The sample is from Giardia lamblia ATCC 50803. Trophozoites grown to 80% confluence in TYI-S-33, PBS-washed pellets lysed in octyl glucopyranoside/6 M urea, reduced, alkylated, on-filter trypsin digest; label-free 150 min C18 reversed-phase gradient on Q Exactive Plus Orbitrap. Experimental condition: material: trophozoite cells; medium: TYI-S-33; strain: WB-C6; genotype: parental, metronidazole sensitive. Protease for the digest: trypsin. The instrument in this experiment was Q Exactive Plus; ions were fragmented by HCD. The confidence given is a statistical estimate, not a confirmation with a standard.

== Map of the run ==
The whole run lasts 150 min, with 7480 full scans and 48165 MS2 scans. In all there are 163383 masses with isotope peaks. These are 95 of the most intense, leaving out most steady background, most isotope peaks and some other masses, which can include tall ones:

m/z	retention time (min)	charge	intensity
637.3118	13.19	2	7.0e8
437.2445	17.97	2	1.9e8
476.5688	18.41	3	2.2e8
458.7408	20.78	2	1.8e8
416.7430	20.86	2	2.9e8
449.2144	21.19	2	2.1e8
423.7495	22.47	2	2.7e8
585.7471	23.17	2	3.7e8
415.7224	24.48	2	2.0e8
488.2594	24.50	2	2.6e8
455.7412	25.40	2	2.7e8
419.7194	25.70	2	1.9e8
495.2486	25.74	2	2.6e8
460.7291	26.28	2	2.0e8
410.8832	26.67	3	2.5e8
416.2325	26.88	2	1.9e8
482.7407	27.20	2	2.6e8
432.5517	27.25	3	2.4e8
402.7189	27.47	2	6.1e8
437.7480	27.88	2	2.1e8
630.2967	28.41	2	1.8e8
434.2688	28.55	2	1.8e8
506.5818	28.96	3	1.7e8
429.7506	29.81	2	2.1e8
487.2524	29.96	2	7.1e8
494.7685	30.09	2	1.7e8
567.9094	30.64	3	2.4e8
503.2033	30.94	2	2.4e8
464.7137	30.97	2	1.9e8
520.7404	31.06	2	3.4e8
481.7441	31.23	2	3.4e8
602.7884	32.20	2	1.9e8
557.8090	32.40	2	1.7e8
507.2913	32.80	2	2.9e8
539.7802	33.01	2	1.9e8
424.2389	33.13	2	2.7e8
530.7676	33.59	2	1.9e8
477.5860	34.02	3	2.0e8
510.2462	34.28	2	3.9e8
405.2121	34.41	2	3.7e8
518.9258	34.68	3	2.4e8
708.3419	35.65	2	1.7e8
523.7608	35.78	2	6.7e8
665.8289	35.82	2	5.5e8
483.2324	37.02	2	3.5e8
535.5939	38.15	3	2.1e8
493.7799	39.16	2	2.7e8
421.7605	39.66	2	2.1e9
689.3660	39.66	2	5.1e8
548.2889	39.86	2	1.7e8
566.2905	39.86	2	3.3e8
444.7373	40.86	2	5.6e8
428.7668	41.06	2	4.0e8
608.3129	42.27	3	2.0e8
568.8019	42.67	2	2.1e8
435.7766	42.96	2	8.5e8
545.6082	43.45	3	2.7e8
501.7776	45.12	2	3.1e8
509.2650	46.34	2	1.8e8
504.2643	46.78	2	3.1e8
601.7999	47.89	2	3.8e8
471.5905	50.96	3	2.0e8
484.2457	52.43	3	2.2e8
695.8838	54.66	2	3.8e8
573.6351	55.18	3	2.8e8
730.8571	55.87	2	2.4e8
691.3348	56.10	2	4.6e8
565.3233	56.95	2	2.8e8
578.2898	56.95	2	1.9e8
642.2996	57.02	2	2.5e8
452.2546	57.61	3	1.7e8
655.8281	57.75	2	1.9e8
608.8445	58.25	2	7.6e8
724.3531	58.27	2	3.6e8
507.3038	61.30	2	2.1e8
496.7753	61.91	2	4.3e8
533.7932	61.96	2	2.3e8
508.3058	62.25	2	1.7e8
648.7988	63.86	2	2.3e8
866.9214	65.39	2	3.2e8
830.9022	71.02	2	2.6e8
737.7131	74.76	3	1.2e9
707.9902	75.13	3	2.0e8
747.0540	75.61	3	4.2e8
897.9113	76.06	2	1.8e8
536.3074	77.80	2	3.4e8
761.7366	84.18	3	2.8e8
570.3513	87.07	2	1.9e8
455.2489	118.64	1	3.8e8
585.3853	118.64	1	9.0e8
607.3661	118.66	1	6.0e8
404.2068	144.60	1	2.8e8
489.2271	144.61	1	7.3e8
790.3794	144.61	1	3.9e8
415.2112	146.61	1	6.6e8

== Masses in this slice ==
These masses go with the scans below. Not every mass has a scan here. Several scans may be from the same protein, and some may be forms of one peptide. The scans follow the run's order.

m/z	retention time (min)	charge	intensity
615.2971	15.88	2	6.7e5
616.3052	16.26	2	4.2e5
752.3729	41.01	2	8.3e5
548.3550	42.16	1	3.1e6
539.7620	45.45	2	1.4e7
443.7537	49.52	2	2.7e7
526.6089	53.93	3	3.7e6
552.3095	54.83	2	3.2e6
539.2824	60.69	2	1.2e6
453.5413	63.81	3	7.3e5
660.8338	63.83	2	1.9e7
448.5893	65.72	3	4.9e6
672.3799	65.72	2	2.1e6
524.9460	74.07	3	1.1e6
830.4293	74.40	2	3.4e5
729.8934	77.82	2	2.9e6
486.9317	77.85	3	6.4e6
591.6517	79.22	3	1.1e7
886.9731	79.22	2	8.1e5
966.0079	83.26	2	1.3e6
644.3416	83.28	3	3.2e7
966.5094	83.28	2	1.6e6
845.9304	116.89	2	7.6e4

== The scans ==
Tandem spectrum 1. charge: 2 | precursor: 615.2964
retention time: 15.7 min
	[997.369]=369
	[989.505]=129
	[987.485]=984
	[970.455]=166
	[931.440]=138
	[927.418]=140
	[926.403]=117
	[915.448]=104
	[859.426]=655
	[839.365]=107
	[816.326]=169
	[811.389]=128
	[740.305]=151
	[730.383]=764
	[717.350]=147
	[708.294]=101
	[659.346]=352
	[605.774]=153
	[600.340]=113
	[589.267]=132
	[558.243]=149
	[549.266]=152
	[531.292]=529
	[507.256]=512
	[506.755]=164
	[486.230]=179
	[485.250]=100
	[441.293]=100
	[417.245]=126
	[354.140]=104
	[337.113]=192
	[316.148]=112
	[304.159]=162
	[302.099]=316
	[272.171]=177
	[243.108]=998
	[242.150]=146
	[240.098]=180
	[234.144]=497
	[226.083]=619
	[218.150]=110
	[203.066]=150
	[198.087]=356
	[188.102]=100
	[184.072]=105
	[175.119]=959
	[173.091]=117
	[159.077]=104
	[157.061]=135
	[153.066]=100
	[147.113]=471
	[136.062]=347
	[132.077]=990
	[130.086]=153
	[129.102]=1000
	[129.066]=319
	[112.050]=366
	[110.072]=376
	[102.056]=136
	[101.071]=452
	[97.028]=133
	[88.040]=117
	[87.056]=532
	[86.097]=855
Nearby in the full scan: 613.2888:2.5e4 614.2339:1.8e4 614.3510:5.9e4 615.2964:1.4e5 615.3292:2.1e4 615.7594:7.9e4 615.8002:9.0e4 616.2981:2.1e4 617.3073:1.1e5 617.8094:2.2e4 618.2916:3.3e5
Annotation: y1 +R 175.119; y2 +E 304.159; y3 +I 417.245; y4 +N 531.292; y5 +Q 659.346; y6 +A 730.383; y7 +E 859.426; y8 +Q 987.485; b2 +NQ 243.108; y8-17 970.455; y9-18(2+) 549.266; b2-17 226.083; b3-17 354.140; a1 87.056; immonium L/I 86.097; immonium Q 101.071; immonium E 102.056
Hits:
* NQQEAQNIER	secure, 99%
Source protein: Protein SEY1 homolog (GL50803_32509, A8BW14)

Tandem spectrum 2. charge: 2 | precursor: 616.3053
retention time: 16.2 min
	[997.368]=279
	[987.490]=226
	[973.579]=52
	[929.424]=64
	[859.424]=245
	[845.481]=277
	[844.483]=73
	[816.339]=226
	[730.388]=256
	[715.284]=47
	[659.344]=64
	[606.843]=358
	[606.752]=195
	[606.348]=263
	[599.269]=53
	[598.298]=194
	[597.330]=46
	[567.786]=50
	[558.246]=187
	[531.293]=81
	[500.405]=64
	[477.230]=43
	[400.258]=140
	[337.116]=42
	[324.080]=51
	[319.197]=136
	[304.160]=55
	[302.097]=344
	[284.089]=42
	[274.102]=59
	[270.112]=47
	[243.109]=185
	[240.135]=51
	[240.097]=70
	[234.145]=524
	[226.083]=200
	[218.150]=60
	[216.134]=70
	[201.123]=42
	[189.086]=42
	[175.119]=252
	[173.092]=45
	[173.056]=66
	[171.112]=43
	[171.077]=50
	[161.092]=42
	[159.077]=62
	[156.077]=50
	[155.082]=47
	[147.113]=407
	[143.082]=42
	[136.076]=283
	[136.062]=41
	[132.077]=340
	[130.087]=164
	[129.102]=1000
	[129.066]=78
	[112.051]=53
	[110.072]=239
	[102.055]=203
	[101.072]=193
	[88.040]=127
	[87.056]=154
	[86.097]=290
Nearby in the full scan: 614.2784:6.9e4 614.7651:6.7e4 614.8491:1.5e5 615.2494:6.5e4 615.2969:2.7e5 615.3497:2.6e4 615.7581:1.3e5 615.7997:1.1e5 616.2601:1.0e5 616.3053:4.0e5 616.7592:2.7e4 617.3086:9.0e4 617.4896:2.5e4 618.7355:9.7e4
Annotation: y1 +R 175.119; y2 +E 304.160; y4 +NI 531.293; y5 +Q 659.344; y6 +A 730.388; y7 +E 859.424; y8 +Q 987.490; b2 +NQ 243.109; b2-17 226.083; a1 87.056; immonium L/I 86.097; immonium Q 101.072; immonium E 102.055
Hits:
* NQQEAQNIER as its M+2 isotope	probable, 90%
Source protein: Protein SEY1 homolog (GL50803_32509, A8BW14)

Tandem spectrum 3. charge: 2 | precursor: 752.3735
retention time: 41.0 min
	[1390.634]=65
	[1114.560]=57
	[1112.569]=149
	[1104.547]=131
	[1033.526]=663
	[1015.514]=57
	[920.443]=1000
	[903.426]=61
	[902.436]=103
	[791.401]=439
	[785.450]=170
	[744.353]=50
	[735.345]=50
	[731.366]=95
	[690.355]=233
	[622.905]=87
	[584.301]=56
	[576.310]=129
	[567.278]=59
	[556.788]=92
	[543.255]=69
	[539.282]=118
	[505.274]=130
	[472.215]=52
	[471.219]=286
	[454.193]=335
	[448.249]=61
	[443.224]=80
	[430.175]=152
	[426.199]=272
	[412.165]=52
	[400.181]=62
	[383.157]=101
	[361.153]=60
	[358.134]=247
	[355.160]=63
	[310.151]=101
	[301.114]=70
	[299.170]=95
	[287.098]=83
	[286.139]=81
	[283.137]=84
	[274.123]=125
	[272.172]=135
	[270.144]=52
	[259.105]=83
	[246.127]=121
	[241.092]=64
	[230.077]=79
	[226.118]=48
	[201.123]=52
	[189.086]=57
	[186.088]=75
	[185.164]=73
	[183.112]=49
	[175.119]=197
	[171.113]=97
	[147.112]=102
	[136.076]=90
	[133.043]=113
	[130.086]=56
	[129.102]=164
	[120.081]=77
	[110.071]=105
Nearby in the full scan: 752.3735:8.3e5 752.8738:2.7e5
Annotation: y1 +R 175.119; y4 +SSV 448.249; y5 +G 505.274; y6 +A 576.310; y7 +N 690.355; y8 +T 791.401; y9 +E 920.443; y10 +I 1033.526; b2 +IG 171.113; b3 +D 286.139; b4 +N 400.181; b5 +A 471.219; b6 +I 584.301; y9-18 902.436; y9-17 903.426; y10-18 1015.514; b4-17 383.157; b5-17 454.193; b6-17 567.278; a5 443.224; internal-NA 186.088; internal-DN 230.077; internal-GDN 287.098; internal-NAI 299.170; internal-DNA 301.114; internal-GDNA 358.134
Hits:
* IGDNAIETNAGSSVR	secure, 99%
Source protein: Protein SEY1 homolog (GL50803_32509, A8BW14)

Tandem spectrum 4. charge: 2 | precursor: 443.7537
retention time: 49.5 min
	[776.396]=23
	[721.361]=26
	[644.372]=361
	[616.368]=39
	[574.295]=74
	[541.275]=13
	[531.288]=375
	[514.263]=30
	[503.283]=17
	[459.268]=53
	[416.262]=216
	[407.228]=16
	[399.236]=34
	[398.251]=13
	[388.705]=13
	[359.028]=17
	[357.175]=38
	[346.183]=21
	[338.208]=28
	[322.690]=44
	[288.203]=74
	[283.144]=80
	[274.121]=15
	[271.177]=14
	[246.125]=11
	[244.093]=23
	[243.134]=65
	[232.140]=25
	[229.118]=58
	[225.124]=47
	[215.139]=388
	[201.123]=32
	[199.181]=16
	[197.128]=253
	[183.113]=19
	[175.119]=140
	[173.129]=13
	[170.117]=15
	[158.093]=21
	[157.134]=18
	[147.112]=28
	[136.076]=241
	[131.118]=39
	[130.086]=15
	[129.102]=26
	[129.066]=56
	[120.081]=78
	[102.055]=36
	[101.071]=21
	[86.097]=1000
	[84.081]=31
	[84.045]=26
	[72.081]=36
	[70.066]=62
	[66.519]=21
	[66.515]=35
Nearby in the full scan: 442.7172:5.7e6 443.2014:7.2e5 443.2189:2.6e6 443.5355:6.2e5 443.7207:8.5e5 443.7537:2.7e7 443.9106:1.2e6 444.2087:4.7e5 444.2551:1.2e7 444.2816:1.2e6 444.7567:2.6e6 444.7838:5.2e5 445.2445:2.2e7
Annotation: y1 +R 175.119; y2 +I 288.203; y3 +Q 416.262; y4 +D 531.288; y5 +L 644.372; y5(2+) 322.690; b2 +EI 243.134; y1-17 158.093; y2-17 271.177; y3-18 398.251; y3-17 399.236; y4-17 514.263; b2-18 225.124; b3-18 338.208; a1 102.055; a2 215.139; internal-LD-28 201.123; internal-LD 229.118; internal-DQ 244.093; internal-LDQ 357.175; immonium E-18 84.045; immonium L/I 86.097; immonium Q 101.071
Hits:
* EILDQIR	favoured, 80%
* ELLDQLR	outside chance, 5%
* EIIDQLR	outside chance, 5%
Leucine and isoleucine cannot be told apart here.
Source protein: 40S ribosomal protein S8 (GL50803_005845, A8B252)
Probably mixed in: YFDLGNR/2 at m/z 442.72, with y3 346.183; y4 459.268; y5 574.295; y6 721.361

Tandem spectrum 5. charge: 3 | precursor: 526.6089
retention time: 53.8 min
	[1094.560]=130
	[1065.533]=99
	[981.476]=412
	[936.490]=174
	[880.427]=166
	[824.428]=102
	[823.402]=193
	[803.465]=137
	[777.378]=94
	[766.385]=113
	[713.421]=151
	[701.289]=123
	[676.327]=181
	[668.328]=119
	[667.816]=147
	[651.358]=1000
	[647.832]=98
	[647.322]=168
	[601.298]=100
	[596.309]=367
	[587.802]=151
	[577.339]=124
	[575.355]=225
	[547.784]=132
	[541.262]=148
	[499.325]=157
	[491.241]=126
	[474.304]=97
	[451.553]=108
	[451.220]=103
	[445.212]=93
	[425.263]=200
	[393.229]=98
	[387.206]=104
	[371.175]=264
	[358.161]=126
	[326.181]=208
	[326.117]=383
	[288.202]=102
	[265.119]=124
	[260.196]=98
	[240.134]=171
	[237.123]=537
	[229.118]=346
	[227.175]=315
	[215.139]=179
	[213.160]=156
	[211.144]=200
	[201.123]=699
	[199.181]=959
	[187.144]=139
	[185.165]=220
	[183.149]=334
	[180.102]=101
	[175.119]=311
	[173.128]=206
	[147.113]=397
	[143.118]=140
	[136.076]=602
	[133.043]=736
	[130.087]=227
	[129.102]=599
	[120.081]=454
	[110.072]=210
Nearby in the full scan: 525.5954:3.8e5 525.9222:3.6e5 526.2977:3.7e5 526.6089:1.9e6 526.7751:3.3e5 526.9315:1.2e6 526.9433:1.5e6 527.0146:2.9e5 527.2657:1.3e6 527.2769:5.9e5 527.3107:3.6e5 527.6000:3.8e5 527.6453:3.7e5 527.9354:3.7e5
Annotation: y1 +R 175.119; y2 +I 288.202; y3 +H 425.263; y5 +PE 651.358; y5(2+) 326.181; y6 +D 766.385; y7 +N 880.427; y8 +T 981.476; y8(2+) 491.241; y9 +L 1094.560; y9(2+) 547.784; y10(2+) +P 596.309; y11(2+) +C(+57.02) 676.327; y11(3+) 451.220; b2 +LI 227.175; b3 +C(+57.02) 387.206; y10-17(2+) 587.802; y11-17(2+) 667.816; a2 199.181; internal-IC(+57.02)P 371.175; internal-PLTND 541.262; immonium H 110.072; immonium C(cam) 133.043; y11(3+) iso1 451.553
Hits:
* LIC(+57.02)PLTNDPEHIR	secure, 99%
Source protein: 26S proteasome regulatory subunit Rpn10 (GL50803_0015604, A0A644F6S9)

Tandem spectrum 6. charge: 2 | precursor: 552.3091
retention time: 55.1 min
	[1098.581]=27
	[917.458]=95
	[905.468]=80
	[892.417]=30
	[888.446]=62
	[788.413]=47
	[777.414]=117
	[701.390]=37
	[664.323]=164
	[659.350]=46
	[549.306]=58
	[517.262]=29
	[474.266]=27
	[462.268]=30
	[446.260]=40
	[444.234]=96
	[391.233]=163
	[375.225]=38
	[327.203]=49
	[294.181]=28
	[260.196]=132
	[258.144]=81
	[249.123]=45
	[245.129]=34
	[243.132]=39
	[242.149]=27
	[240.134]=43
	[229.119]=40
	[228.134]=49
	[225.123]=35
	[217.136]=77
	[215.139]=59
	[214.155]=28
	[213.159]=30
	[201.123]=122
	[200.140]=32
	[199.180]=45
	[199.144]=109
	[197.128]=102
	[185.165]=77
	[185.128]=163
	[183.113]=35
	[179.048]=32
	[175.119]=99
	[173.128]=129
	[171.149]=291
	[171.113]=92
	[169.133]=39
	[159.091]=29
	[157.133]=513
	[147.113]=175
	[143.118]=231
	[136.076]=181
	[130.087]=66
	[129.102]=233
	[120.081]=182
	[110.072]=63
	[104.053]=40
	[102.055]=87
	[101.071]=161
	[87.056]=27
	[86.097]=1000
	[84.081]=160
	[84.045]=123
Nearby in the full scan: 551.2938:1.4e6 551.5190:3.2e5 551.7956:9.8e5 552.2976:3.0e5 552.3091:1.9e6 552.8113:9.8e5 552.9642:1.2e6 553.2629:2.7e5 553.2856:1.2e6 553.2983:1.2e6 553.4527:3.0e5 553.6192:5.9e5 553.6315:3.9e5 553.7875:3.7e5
Annotation: y1 +K 147.113; y2 +F 294.181; y3 +P 391.233; y4 +A 462.268; y5 +S 549.306; y6 +D 664.323; y7 +I 777.414; y8 +Q 905.468; b2 +VV 199.144; b3 +Q 327.203; y1-18 129.102; y1-17 130.087; y8-17 888.446; y8-18(2+) 444.234; a2 171.149; internal-VQ-28 200.140; internal-ID-28 201.123; internal-QI-28 214.155; internal-VQ 228.134; internal-ID 229.119; internal-QI 242.149; internal-PF 245.129; immonium Q-17 84.045; immonium K-17 84.081; immonium L/I 86.097; immonium Q 101.071; immonium F 120.081
Hits:
* VVQIDSAPFK	secure, 99%
Source protein: 40S ribosomal protein S8 (GL50803_005845, A8B252)

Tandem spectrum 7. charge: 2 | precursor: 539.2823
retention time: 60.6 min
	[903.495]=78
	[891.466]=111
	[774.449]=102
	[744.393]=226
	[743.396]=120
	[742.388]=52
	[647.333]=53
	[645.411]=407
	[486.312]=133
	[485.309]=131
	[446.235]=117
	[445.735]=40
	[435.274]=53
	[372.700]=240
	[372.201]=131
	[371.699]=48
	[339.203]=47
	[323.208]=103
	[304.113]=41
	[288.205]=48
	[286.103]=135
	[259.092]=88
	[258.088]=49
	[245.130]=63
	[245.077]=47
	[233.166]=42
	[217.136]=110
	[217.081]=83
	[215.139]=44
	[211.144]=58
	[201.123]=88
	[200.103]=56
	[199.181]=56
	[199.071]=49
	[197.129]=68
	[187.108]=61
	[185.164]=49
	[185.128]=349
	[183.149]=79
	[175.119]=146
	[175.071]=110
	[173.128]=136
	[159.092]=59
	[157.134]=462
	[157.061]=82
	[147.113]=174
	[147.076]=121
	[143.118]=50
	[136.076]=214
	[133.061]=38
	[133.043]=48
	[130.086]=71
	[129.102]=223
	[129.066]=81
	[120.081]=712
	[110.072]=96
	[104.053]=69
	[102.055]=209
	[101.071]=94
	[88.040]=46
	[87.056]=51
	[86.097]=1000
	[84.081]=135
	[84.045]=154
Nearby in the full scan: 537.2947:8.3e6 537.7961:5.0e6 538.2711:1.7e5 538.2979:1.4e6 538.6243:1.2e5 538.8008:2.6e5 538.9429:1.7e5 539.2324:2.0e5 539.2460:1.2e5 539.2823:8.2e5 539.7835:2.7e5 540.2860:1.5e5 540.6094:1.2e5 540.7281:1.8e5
Annotation: y1 +R 175.119; y2 +L 288.205; y3 +F 435.274; y5 +PL 645.411; y5(2+) 323.208; y6 +E 774.449; y7 +E 903.495; b2 +SS 175.071; b3 +E 304.113; b2-18 157.061; b3-18 286.103; a2 147.076; immonium E-18 84.045; immonium L/I 86.097; immonium E 102.055; immonium F 120.081
Hits:
* SSEEPLFLR	secure, 99%
Source protein: Uncharacterized protein (GL50803_004447, A8BEZ9)

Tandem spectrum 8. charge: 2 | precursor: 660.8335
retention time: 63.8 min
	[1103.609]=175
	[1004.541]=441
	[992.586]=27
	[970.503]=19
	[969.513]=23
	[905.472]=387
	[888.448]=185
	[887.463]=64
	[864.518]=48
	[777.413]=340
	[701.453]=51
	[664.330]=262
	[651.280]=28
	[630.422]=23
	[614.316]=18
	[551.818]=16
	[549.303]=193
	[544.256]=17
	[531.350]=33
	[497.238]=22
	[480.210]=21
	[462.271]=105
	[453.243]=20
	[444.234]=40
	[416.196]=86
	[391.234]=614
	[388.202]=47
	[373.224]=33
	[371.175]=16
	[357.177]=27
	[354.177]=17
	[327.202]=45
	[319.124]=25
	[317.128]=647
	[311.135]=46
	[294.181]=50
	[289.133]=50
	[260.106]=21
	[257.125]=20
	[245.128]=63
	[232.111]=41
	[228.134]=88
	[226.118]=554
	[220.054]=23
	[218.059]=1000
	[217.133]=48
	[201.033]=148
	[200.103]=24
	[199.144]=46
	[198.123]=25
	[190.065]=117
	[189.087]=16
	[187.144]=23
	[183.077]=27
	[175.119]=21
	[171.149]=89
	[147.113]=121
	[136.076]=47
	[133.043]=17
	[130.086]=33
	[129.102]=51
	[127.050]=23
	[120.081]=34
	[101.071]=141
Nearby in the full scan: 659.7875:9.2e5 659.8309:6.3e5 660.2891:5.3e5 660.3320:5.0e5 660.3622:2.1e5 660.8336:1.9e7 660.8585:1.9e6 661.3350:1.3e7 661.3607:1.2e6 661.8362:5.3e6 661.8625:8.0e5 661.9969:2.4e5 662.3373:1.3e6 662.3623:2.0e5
Relative to scan 6, the neutral mass is about 217.05 Da heavier. Recurring here: scan 6's y1, y2, y3, y4, y5, y6, y7 and y8. Shifted by that mass: scan 6's b2 to 416.196 (b4 here), b3 to 544.256 (b5 here).
Annotation: y1 +K 147.113; y2 +F 294.181; y3 +P 391.234; y4 +A 462.271; y5 +S 549.303; y6 +D 664.330; y7 +I 777.413; y8 +Q 905.472; y8(2+) 453.243; y9 +V 1004.541; y10 +V 1103.609; b2 +GC(+57.02) 218.059; b3 +V 317.128; b4 +V 416.196; b5 +Q 544.256; y1-18 129.102; y1-17 130.086; y3-18 373.224; y8-18 887.463; y8-17 888.448; y8-18(2+) 444.234; a2 190.065; a3 289.133; a4 388.202; internal-VV-28 171.149; internal-VV 199.144; internal-PF-28 217.133; internal-VQ 228.134; internal-C(+57.02)V-28 232.111; internal-PF 245.128; internal-C(+57.02)V 260.106; internal-VVQ 327.202; internal-QID 357.177; immonium Q 101.071; immonium F 120.081; immonium C(cam) 133.043
Hits:
* GC(+57.02)VVQIDSAPFK	secure, 99%
Source protein: 40S ribosomal protein S8 (GL50803_005845, A8B252)

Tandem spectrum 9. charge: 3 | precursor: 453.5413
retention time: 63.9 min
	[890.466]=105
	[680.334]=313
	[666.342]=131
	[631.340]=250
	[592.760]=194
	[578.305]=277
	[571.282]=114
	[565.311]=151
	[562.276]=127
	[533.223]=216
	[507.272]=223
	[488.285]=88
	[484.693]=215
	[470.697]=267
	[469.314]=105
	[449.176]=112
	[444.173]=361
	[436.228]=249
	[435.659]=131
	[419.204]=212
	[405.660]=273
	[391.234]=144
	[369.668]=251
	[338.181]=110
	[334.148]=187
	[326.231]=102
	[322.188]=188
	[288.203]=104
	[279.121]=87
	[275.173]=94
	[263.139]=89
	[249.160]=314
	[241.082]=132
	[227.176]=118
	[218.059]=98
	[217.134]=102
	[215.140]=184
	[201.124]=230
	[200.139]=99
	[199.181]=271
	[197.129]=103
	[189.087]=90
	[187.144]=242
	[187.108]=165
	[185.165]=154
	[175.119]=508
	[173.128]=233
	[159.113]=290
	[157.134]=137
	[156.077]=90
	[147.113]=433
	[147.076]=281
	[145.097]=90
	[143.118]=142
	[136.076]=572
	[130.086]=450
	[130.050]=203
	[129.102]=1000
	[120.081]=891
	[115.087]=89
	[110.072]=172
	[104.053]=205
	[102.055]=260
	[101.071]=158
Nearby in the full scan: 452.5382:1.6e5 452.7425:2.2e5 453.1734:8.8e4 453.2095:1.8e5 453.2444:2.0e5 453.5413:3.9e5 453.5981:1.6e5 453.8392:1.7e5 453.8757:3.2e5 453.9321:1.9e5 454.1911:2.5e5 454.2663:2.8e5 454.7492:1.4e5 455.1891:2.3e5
Annotation: no ion series assigned
Hits: none found

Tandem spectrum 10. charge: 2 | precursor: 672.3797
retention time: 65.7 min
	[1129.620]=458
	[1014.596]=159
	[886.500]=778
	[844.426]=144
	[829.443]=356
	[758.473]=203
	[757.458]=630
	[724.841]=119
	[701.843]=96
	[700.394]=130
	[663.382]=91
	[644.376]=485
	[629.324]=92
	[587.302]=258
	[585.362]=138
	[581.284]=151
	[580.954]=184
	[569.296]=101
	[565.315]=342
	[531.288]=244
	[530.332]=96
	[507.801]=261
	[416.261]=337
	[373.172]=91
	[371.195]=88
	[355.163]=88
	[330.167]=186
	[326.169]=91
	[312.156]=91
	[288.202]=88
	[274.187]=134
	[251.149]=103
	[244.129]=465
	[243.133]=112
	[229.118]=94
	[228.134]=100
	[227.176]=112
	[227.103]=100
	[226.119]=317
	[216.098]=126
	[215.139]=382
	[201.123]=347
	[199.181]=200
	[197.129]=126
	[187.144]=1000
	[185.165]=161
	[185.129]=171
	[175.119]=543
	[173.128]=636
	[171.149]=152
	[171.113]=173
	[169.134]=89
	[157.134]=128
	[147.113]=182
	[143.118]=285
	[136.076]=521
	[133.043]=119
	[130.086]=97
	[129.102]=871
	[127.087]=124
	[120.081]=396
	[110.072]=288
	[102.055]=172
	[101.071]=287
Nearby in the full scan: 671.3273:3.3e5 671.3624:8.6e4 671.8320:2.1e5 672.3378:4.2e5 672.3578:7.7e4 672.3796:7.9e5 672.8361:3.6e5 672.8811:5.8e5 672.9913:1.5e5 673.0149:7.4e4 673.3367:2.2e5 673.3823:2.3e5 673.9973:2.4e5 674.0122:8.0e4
Annotation: y1 +R 175.119; y2 +I 288.202; y3 +Q 416.261; y4 +D 531.288; y5 +L 644.376; y6 +I 757.458; y7 +E 886.500; y8 +K 1014.596; y8(2+) 507.801; y9 +D 1129.620; y9(2+) 565.315; b2 +TL 215.139; b3 +D 330.167; b5 +KE 587.302; b6 +I 700.394; b2-18 197.129; b3-18 312.156; b5-18 569.296; a2 187.144; internal-IL-28 199.181; internal-LD-28 201.123; internal-IL 227.176; internal-LD 229.118; internal-EI 243.133; internal-DK 244.129; internal-DKE-18 355.163; internal-DKE 373.172; immonium Q 101.071; immonium E 102.055
Hits:
* TLDKEILDQIR	secure, 99%
Source protein: 40S ribosomal protein S8 (GL50803_005845, A8B252)

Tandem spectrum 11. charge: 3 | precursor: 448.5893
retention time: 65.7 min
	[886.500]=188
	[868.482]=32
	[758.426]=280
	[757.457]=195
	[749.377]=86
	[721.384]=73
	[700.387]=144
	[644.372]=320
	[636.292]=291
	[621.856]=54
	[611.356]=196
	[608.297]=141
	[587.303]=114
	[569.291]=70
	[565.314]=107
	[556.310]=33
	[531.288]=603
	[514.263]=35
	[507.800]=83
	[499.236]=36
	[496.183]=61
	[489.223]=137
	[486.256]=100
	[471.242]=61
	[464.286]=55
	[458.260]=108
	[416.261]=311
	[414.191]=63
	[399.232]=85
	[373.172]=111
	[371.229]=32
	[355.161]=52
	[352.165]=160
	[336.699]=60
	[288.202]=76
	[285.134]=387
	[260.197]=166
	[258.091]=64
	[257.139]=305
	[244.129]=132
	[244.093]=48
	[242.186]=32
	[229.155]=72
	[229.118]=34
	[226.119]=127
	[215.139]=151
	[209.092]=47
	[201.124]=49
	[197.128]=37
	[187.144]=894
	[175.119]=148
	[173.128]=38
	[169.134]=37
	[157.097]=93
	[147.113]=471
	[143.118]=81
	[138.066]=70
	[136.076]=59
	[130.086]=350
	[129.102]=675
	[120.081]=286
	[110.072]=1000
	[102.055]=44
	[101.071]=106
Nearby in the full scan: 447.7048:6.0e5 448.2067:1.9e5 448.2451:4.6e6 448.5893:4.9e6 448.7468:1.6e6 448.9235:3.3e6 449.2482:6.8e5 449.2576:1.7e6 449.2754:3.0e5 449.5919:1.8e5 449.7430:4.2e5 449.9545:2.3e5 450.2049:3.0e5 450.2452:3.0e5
The same neutral mass as scan 10, at another charge and at about the same time. Shared peaks include scan 10's y2, y3, y4, y5, y6, y7, y8(2+) and y9(2+).
Annotation: y1 +R 175.119; y2 +I 288.202; y3 +Q 416.261; y4 +D 531.288; y5 +L 644.372; y6 +I 757.457; y7 +E 886.500; y8(2+) +K 507.800; y9(2+) +D 565.314; y10(2+) +L 621.856; b2 +TL 215.139; b4 +DK 458.260; b5 +E 587.303; b6 +I 700.387; y3-17 399.232; y4-17 514.263; y4-18(2+) 257.139; y7-18 868.482; y9-18(2+) 556.310; b2-18 197.128; b5-18 569.291; a2 187.144; internal-DKE-18 355.161; internal-KEI 371.229; internal-DKE 373.172; internal-EILD 471.242; internal-LDKE 486.256; immonium Q 101.071; immonium E 102.055
Hits:
* TLDKEILDQIR	secure, 99%
Source protein: 40S ribosomal protein S8 (GL50803_005845, A8B252)

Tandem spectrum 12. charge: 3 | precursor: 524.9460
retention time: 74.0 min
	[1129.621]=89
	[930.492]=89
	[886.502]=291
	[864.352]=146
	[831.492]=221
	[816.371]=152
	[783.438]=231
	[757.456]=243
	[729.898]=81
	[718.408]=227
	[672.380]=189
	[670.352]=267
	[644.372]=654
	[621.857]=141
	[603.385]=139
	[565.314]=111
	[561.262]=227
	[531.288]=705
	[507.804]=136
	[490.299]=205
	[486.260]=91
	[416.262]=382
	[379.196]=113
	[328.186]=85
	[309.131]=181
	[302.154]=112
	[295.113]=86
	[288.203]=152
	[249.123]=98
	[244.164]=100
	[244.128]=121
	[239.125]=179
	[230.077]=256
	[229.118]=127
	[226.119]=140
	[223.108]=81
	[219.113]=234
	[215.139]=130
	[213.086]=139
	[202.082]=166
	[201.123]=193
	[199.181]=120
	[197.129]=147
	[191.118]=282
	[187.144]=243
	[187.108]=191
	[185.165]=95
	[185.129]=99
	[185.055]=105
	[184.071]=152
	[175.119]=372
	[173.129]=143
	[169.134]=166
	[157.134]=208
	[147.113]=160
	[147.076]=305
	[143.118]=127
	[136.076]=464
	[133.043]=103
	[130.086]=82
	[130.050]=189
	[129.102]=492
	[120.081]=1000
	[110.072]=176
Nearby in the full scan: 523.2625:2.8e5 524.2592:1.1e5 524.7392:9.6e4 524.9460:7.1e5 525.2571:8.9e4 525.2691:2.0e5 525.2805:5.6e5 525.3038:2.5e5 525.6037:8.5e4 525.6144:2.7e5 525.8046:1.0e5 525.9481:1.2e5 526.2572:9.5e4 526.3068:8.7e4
Compared with scan 11, the neutral mass is about 229.07 Da heavier. The peaks in common include that scan's y3, y4, y5, y6, y7, y8(2+), y9(2+) and y10(2+). Shifted by that mass: scan 11's b5 to 816.371 (b7 here).
Annotation: y1 +R 175.119; y2 +I 288.203; y3 +Q 416.262; y4 +D 531.288; y5 +L 644.372; y6 +I 757.456; y7 +E 886.502; y8(2+) +K 507.804; y9 +D 1129.621; y9(2+) 565.314; y10(2+) +L 621.857; y11(2+) +T 672.380; y12(2+) +D 729.898; b2 +ND 230.077; b7 816.371; a2 202.082; internal-LDKE 486.260
Hits:
* NDTLDKEILDQIR	secure, 99%
Source protein: 40S ribosomal protein S8 (GL50803_005845, A8B252)

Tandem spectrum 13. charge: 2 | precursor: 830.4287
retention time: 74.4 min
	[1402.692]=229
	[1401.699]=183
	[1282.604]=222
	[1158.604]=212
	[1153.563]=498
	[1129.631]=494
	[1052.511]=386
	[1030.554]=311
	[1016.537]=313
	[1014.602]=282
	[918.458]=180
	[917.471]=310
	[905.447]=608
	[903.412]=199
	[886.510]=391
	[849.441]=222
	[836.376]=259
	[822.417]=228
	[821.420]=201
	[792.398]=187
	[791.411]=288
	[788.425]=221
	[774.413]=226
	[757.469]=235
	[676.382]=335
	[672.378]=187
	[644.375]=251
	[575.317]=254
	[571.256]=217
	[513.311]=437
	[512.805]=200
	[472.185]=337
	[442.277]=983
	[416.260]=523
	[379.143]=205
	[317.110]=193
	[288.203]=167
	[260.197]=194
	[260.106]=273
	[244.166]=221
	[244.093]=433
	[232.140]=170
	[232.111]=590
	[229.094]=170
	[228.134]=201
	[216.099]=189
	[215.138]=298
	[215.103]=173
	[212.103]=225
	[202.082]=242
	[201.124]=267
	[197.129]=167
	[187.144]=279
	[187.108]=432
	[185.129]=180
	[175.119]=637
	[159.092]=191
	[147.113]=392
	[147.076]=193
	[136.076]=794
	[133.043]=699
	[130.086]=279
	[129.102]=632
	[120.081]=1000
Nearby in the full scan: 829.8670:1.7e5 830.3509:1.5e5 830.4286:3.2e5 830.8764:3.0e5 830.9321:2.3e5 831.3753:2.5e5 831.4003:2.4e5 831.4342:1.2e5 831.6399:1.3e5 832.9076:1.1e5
Relative to scan 12, the neutral mass is about 87.03 Da heavier. Shared peaks include that scan's y1, y2, y3, y5, y6, y7, y9 and y11(2+). Moved by the same mass: that scan's b2 to 317.110 (b3 here), b7 to 903.412 (b8 here).
Annotation: y1 +R 175.119; y2 +I 288.203; y3 +Q 416.260; y5 +LD 644.375; y6 +I 757.469; y7 +E 886.510; y8 +K 1014.602; y9 +D 1129.631; y11(2+) +TL 672.378; b2 +SN 202.082; b3 +D 317.110; b8 903.412; prec-18(2+) 821.420
Hits:
* SNDTLDKEILDQIR	secure, 99%
Source protein: 40S ribosomal protein S8 (GL50803_005845, A8B252)

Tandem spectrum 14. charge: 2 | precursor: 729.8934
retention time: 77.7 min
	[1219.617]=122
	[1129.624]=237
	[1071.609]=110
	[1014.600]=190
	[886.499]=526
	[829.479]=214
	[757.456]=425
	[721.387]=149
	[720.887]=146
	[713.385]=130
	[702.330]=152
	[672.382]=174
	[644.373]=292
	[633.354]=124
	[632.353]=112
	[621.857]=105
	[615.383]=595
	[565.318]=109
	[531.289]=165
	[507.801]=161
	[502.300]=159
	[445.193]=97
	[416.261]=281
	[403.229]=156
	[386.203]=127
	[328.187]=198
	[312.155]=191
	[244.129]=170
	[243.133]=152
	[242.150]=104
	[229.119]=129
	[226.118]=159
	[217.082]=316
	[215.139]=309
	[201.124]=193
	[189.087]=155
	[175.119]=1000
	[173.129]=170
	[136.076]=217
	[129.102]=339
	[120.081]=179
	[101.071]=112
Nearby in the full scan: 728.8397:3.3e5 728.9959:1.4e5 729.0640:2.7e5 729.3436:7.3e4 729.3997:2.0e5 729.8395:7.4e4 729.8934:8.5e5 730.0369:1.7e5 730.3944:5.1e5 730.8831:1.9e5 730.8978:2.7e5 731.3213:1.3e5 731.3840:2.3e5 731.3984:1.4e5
Compared with scan 12, this peptide measures about 114.04 Da lighter. Shared peaks include scan 12's y5, y6, y7, y8(2+), y9, y9(2+), y10(2+) and y11(2+). Shifted by that mass: scan 12's b7 to 702.330 (b6 here).
Annotation: y1 +R 175.119; y3 +QI 416.261; y4 +D 531.289; y5 +L 644.373; y6 +I 757.456; y7 +E 886.499; y8 +K 1014.600; y8(2+) 507.801; y9 +D 1129.624; y9(2+) 565.318; y10(2+) +L 621.857; y11(2+) +T 672.382; b2 +DT 217.082; b4 +LD 445.193; b6 +KE 702.330; b3-18 312.155; a2 189.087; prec-18(2+) 720.887; prec-17(2+) 721.387; internal-LD-28 201.124; internal-TL 215.139; internal-LD 229.119; internal-QI 242.150; internal-EI 243.133; internal-DK 244.129; immonium Q 101.071
Hits:
* DTLDKEILDQIR	secure, 99%
Source protein: 40S ribosomal protein S8 (GL50803_005845, A8B252)

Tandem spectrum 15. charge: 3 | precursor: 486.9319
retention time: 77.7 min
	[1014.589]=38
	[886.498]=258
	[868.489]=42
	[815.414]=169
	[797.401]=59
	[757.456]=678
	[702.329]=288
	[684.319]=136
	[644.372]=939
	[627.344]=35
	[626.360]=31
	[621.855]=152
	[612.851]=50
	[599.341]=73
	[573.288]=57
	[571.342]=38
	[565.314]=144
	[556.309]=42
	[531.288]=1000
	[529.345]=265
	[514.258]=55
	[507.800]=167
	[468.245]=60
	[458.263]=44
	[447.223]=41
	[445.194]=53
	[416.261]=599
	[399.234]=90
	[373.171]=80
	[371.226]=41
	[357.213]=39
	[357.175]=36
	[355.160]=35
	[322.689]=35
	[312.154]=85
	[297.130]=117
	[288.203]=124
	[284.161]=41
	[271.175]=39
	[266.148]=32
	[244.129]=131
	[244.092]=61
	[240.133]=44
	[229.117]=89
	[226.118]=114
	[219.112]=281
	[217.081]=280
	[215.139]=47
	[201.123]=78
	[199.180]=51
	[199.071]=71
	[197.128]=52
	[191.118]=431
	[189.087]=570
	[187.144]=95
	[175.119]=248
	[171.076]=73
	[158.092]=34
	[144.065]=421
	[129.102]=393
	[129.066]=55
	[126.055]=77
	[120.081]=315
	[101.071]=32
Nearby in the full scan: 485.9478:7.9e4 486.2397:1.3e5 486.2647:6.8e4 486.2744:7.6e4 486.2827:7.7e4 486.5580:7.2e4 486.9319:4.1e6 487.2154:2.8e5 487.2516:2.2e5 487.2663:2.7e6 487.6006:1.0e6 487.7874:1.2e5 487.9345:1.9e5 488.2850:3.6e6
The same neutral mass as scan 14, at another charge and at about the same time. Recurring here: that scan's y4, y5, y6, y7, y8, y8(2+), y9(2+) and y10(2+).
Annotation: y1 +R 175.119; y2 +I 288.203; y3 +Q 416.261; y4 +D 531.288; y4(2+) 266.148; y5 +L 644.372; y5(2+) 322.689; y6 +I 757.456; y7 +E 886.498; y8 +K 1014.589; y8(2+) 507.800; y9(2+) +D 565.314; y10(2+) +L 621.855; b2 +DT 217.081; b4 +LD 445.194; b5 +K 573.288; b6 +E 702.329; b7 +I 815.414; y1-17 158.092; y2-17 271.175; y3-17 399.234; y4-17 514.258; y5-18 626.360; y5-17 627.344; y7-18 868.489; y9-18(2+) 556.309; y10-18(2+) 612.851; b2-18 199.071; b3-18 312.154; b6-18 684.319; b7-18 797.401; a2 189.087; internal-TL-28 187.144; internal-TL-18 197.128; internal-LD-28 201.123; internal-TL 215.139; internal-LD 229.117; internal-DQ 244.092; internal-DK 244.129; internal-DKE-18 355.160; internal-LDQ 357.175; internal-LDK 357.213; internal-KEI 371.226; internal-DKE 373.171; internal-TLDK 458.263; immonium Q 101.071
Hits:
* DTLDKEILDQIR	secure, 99%
Source protein: 40S ribosomal protein S8 (GL50803_005845, A8B252)

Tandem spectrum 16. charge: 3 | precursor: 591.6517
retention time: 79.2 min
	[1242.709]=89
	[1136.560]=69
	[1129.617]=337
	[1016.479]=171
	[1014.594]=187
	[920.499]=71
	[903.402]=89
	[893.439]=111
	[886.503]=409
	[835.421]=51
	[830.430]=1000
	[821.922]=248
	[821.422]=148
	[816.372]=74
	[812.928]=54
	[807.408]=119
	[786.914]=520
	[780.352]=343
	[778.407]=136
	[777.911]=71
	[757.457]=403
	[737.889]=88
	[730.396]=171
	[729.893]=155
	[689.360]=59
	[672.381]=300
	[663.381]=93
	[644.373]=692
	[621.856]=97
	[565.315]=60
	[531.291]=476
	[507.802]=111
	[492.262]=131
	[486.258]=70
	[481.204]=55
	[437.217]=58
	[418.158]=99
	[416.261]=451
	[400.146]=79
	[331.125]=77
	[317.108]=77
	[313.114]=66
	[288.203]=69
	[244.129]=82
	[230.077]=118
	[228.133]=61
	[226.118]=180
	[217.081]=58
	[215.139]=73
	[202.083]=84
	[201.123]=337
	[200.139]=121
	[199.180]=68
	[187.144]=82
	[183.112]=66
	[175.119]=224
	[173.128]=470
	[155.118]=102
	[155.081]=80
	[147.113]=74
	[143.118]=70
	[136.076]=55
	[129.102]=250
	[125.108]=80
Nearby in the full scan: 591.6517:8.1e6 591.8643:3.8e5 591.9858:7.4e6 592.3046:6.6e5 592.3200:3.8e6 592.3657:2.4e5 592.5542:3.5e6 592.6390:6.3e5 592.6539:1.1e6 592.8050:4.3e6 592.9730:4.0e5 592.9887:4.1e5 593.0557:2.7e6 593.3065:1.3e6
Relative to scan 13, this peptide measures about 113.09 Da heavier. Shared peaks include that scan's y2, y3, y5, y6, y7, y8, y9 and y11(2+).
Annotation: y1 +R 175.119; y2 +I 288.203; y3 +Q 416.261; y4 +D 531.291; y5 +L 644.373; y6 +I 757.457; y7 +E 886.503; y8 +K 1014.594; y8(2+) 507.802; y9 +D 1129.617; y9(2+) 565.315; y10 +L 1242.709; y10(2+) 621.856; y11(2+) +T 672.381; y12(2+) +D 729.893; y13(2+) +N 786.914; y14(2+) +S 830.430; b2 +LS 201.123; y11-18(2+) 663.381; y13-18(2+) 777.911; y13-17(2+) 778.407; y14-18(2+) 821.422; y14-17(2+) 821.922; b2-18 183.112; a2 173.128; internal-TL-28 187.144; internal-SN 202.083; internal-TL 215.139; internal-DT 217.081; internal-ND 230.077; internal-DK 244.129; internal-NDT-18 313.114; internal-SND 317.108; internal-NDT 331.125; internal-SNDT 418.158; internal-LDKE 486.258; y12(2+) iso1 730.396
Hits:
* LSNDTLDKEILDQIR	secure, 99%
Source protein: 40S ribosomal protein S8 (GL50803_005845, A8B252)

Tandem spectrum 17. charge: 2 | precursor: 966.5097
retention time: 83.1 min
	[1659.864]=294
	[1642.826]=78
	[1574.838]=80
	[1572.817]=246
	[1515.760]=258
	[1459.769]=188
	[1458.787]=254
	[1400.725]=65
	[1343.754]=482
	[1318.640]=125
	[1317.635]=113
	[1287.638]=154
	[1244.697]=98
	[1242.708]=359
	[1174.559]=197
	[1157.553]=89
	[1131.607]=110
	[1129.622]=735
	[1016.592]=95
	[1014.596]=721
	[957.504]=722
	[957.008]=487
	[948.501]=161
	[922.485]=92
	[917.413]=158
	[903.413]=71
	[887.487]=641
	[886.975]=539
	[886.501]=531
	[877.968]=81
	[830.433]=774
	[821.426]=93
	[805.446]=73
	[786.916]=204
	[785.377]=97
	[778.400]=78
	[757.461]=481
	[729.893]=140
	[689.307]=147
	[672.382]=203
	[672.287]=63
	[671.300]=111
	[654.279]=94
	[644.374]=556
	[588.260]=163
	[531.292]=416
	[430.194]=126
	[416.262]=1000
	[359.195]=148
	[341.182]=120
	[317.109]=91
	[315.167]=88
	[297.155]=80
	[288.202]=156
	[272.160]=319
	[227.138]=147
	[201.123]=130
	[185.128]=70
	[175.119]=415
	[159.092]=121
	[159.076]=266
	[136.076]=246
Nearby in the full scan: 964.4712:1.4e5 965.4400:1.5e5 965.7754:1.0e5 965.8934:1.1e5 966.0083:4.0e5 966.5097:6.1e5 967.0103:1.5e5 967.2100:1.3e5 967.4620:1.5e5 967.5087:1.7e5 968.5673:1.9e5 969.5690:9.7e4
Annotation: y1 +R 175.119; y2 +I 288.202; y3 +Q 416.262; y4 +D 531.292; y5 +L 644.374; y6 +I 757.461; y7 +E 886.501; y8 +K 1014.596; y9 +D 1129.622; y10 +L 1242.708; y11 +T 1343.754; y11(2+) 672.382; y12 +D 1458.787; y12(2+) 729.893; y13 +N 1572.817; y13(2+) 786.916; y14 +S 1659.864; y14(2+) 830.433; y15(2+) +L 886.975; y16(2+) +A 922.485; b2 +SA 159.076; b3 +L 272.160; b4 +S 359.195; b6 +ND 588.260; b7 +T 689.307; b9 +LD 917.413; b11 +KE 1174.559; b12 +I 1287.638; b13 +L 1400.725; b14 +D 1515.760; y13-17(2+) 778.400; y14-17 1642.826; y14-18(2+) 821.426; y15-18(2+) 877.968; b4-18 341.182; b7-18 671.300; b7-17 672.287; b8-17 785.377; prec-18(2+) 957.008; prec-17(2+) 957.504; internal-AL 185.128; internal-LS 201.123; internal-LSN-18 297.155; internal-LSN 315.167; internal-SND 317.109; internal-LSND 430.194
Hits:
* SALSNDTLDKEILDQIR as its M+1 isotope	secure, 99%
Source protein: 40S ribosomal protein S8 (GL50803_005845, A8B252)

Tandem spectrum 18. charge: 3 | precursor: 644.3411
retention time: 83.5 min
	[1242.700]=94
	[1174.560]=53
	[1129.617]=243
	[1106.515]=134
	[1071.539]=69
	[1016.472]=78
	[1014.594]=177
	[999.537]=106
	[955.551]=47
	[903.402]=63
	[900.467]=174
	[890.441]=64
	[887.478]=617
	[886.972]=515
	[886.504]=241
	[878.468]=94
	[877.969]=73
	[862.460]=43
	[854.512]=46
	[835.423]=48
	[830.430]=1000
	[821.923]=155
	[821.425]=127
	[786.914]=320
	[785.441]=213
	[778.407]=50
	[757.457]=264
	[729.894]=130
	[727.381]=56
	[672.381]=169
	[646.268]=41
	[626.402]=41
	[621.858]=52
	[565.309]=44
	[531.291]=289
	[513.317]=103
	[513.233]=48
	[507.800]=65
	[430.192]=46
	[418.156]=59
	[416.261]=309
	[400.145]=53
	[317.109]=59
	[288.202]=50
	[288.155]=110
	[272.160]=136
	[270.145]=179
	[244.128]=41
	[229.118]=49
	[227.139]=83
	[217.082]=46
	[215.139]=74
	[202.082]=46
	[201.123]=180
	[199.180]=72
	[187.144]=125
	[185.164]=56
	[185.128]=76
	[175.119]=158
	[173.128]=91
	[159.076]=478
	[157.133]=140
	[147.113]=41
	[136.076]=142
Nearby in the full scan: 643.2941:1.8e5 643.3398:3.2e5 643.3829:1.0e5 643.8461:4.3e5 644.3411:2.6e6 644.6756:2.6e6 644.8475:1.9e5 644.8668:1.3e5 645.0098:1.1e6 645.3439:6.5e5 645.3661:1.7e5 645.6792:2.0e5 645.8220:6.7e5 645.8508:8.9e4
Compared with scan 16, this peptide measures about 158.07 Da heavier. The peaks in common include that scan's y9, y9(2+), y10, y10(2+), y11(2+), y12(2+), y13(2+) and y14(2+).
Annotation: y1 +R 175.119; y2 +I 288.202; y3 +Q 416.261; y4 +D 531.291; y6 +IL 757.457; y7 +E 886.504; y8 +K 1014.594; y8(2+) 507.800; y9 +D 1129.617; y9(2+) 565.309; y10 +L 1242.700; y10(2+) 621.858; y11(2+) +T 672.381; y12(2+) +D 729.894; y13(2+) +N 786.914; y14(2+) +S 830.430; y15(2+) +L 886.972; b2 +SA 159.076; b3 +L 272.160; b11 1174.560; y13-17(2+) 778.407; y14-18(2+) 821.425; y14-17(2+) 821.923; y15-18(2+) 877.969; y15-17(2+) 878.468; internal-AL-28 157.133; internal-LS-28 173.128; internal-AL 185.128; internal-TL-28 187.144; internal-LS 201.123; internal-SN 202.082; internal-TL 215.139; internal-DT 217.082; internal-LD 229.118; internal-DK 244.128; internal-SND 317.109; internal-SNDT 418.156; internal-LSND 430.192; y15(2+) iso1 887.478
Hits:
* SALSNDTLDKEILDQIR	secure, 99%
Source protein: 40S ribosomal protein S8 (GL50803_005845, A8B252)

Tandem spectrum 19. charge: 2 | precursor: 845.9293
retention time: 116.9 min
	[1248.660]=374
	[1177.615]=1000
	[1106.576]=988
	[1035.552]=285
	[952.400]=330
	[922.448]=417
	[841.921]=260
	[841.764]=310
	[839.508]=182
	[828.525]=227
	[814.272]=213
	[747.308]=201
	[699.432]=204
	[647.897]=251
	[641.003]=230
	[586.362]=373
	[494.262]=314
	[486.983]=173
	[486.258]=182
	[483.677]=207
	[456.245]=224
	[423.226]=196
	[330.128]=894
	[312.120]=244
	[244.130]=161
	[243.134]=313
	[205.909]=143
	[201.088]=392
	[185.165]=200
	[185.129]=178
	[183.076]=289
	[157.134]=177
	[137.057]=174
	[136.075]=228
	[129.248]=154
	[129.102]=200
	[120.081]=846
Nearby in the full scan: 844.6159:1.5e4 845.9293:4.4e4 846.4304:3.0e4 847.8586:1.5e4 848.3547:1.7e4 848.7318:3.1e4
Annotation: y3 +FEK 423.226; y4 +A 494.262; y8 922.448; y9 +L 1035.552; y10 +A 1106.576; y11 +A 1177.615; y12 +A 1248.660; b2 +EA 201.088; b3 +E 330.128; y1-18 129.102; b2-18 183.076; b3-18 312.120; internal-LA-28 157.134; internal-LA 185.129; internal-EL 243.134; immonium F 120.081
Hits:
* EAELAAALADLEAFEK	secure, 99%
Source protein: Cilia- and flagella-associated protein 53 (GL50803_0016013, A8BTT3)

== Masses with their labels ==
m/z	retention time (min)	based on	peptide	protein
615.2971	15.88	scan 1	NQQEAQNIER	GL50803_32509
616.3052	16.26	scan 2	NQQEAQNIER as its M+2 isotope	GL50803_32509
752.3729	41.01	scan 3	IGDNAIETNAGSSVR	GL50803_32509
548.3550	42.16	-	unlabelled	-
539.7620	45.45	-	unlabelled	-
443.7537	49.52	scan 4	EILDQIR (I or L uncertain)	40S ribosomal protein S8 (A8B252)
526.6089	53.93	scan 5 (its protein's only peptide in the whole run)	LIC(+57.02)PLTNDPEHIR	26S proteasome regulatory subunit Rpn10 (A0A644F6S9) (rests on one peptide)
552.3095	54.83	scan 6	VVQIDSAPFK	40S ribosomal protein S8 (A8B252)
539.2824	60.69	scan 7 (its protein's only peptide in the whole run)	SSEEPLFLR	Uncharacterized protein (A8BEZ9) (rests on one peptide)
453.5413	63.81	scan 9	unlabelled	-
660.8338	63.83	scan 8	GC(+57.02)VVQIDSAPFK	40S ribosomal protein S8 (A8B252)
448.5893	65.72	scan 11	TLDKEILDQIR	40S ribosomal protein S8 (A8B252)
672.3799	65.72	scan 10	TLDKEILDQIR	40S ribosomal protein S8 (A8B252)
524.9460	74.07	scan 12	NDTLDKEILDQIR	40S ribosomal protein S8 (A8B252)
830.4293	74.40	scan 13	SNDTLDKEILDQIR	40S ribosomal protein S8 (A8B252)
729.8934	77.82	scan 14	DTLDKEILDQIR	40S ribosomal protein S8 (A8B252)
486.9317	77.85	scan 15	DTLDKEILDQIR	40S ribosomal protein S8 (A8B252)
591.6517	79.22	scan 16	LSNDTLDKEILDQIR	40S ribosomal protein S8 (A8B252)
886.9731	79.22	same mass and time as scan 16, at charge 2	LSNDTLDKEILDQIR	40S ribosomal protein S8 (A8B252)
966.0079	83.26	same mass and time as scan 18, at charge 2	SALSNDTLDKEILDQIR	40S ribosomal protein S8 (A8B252)
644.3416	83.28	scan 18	SALSNDTLDKEILDQIR	40S ribosomal protein S8 (A8B252)
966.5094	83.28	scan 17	SALSNDTLDKEILDQIR as its M+1 isotope	40S ribosomal protein S8 (A8B252)
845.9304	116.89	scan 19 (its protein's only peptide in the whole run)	EAELAAALADLEAFEK	Cilia- and flagella-associated protein 53 (A8BTT3) (rests on one peptide)

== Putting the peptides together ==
- Scans 1, 2 and 3: 2 peptides of Protein SEY1 homolog (GL50803_32509, A8BW14). These scans cover residues 105-114 and 520-534 of its 1035 residues.
- Scans 4, 6, 8, 10, 11, 12, 13, 14, 15, 16, 17 and 18: 9 peptides of 40S ribosomal protein S8 (GL50803_005845, A8B252). These scans cover residues 108-136 of its 174 residues.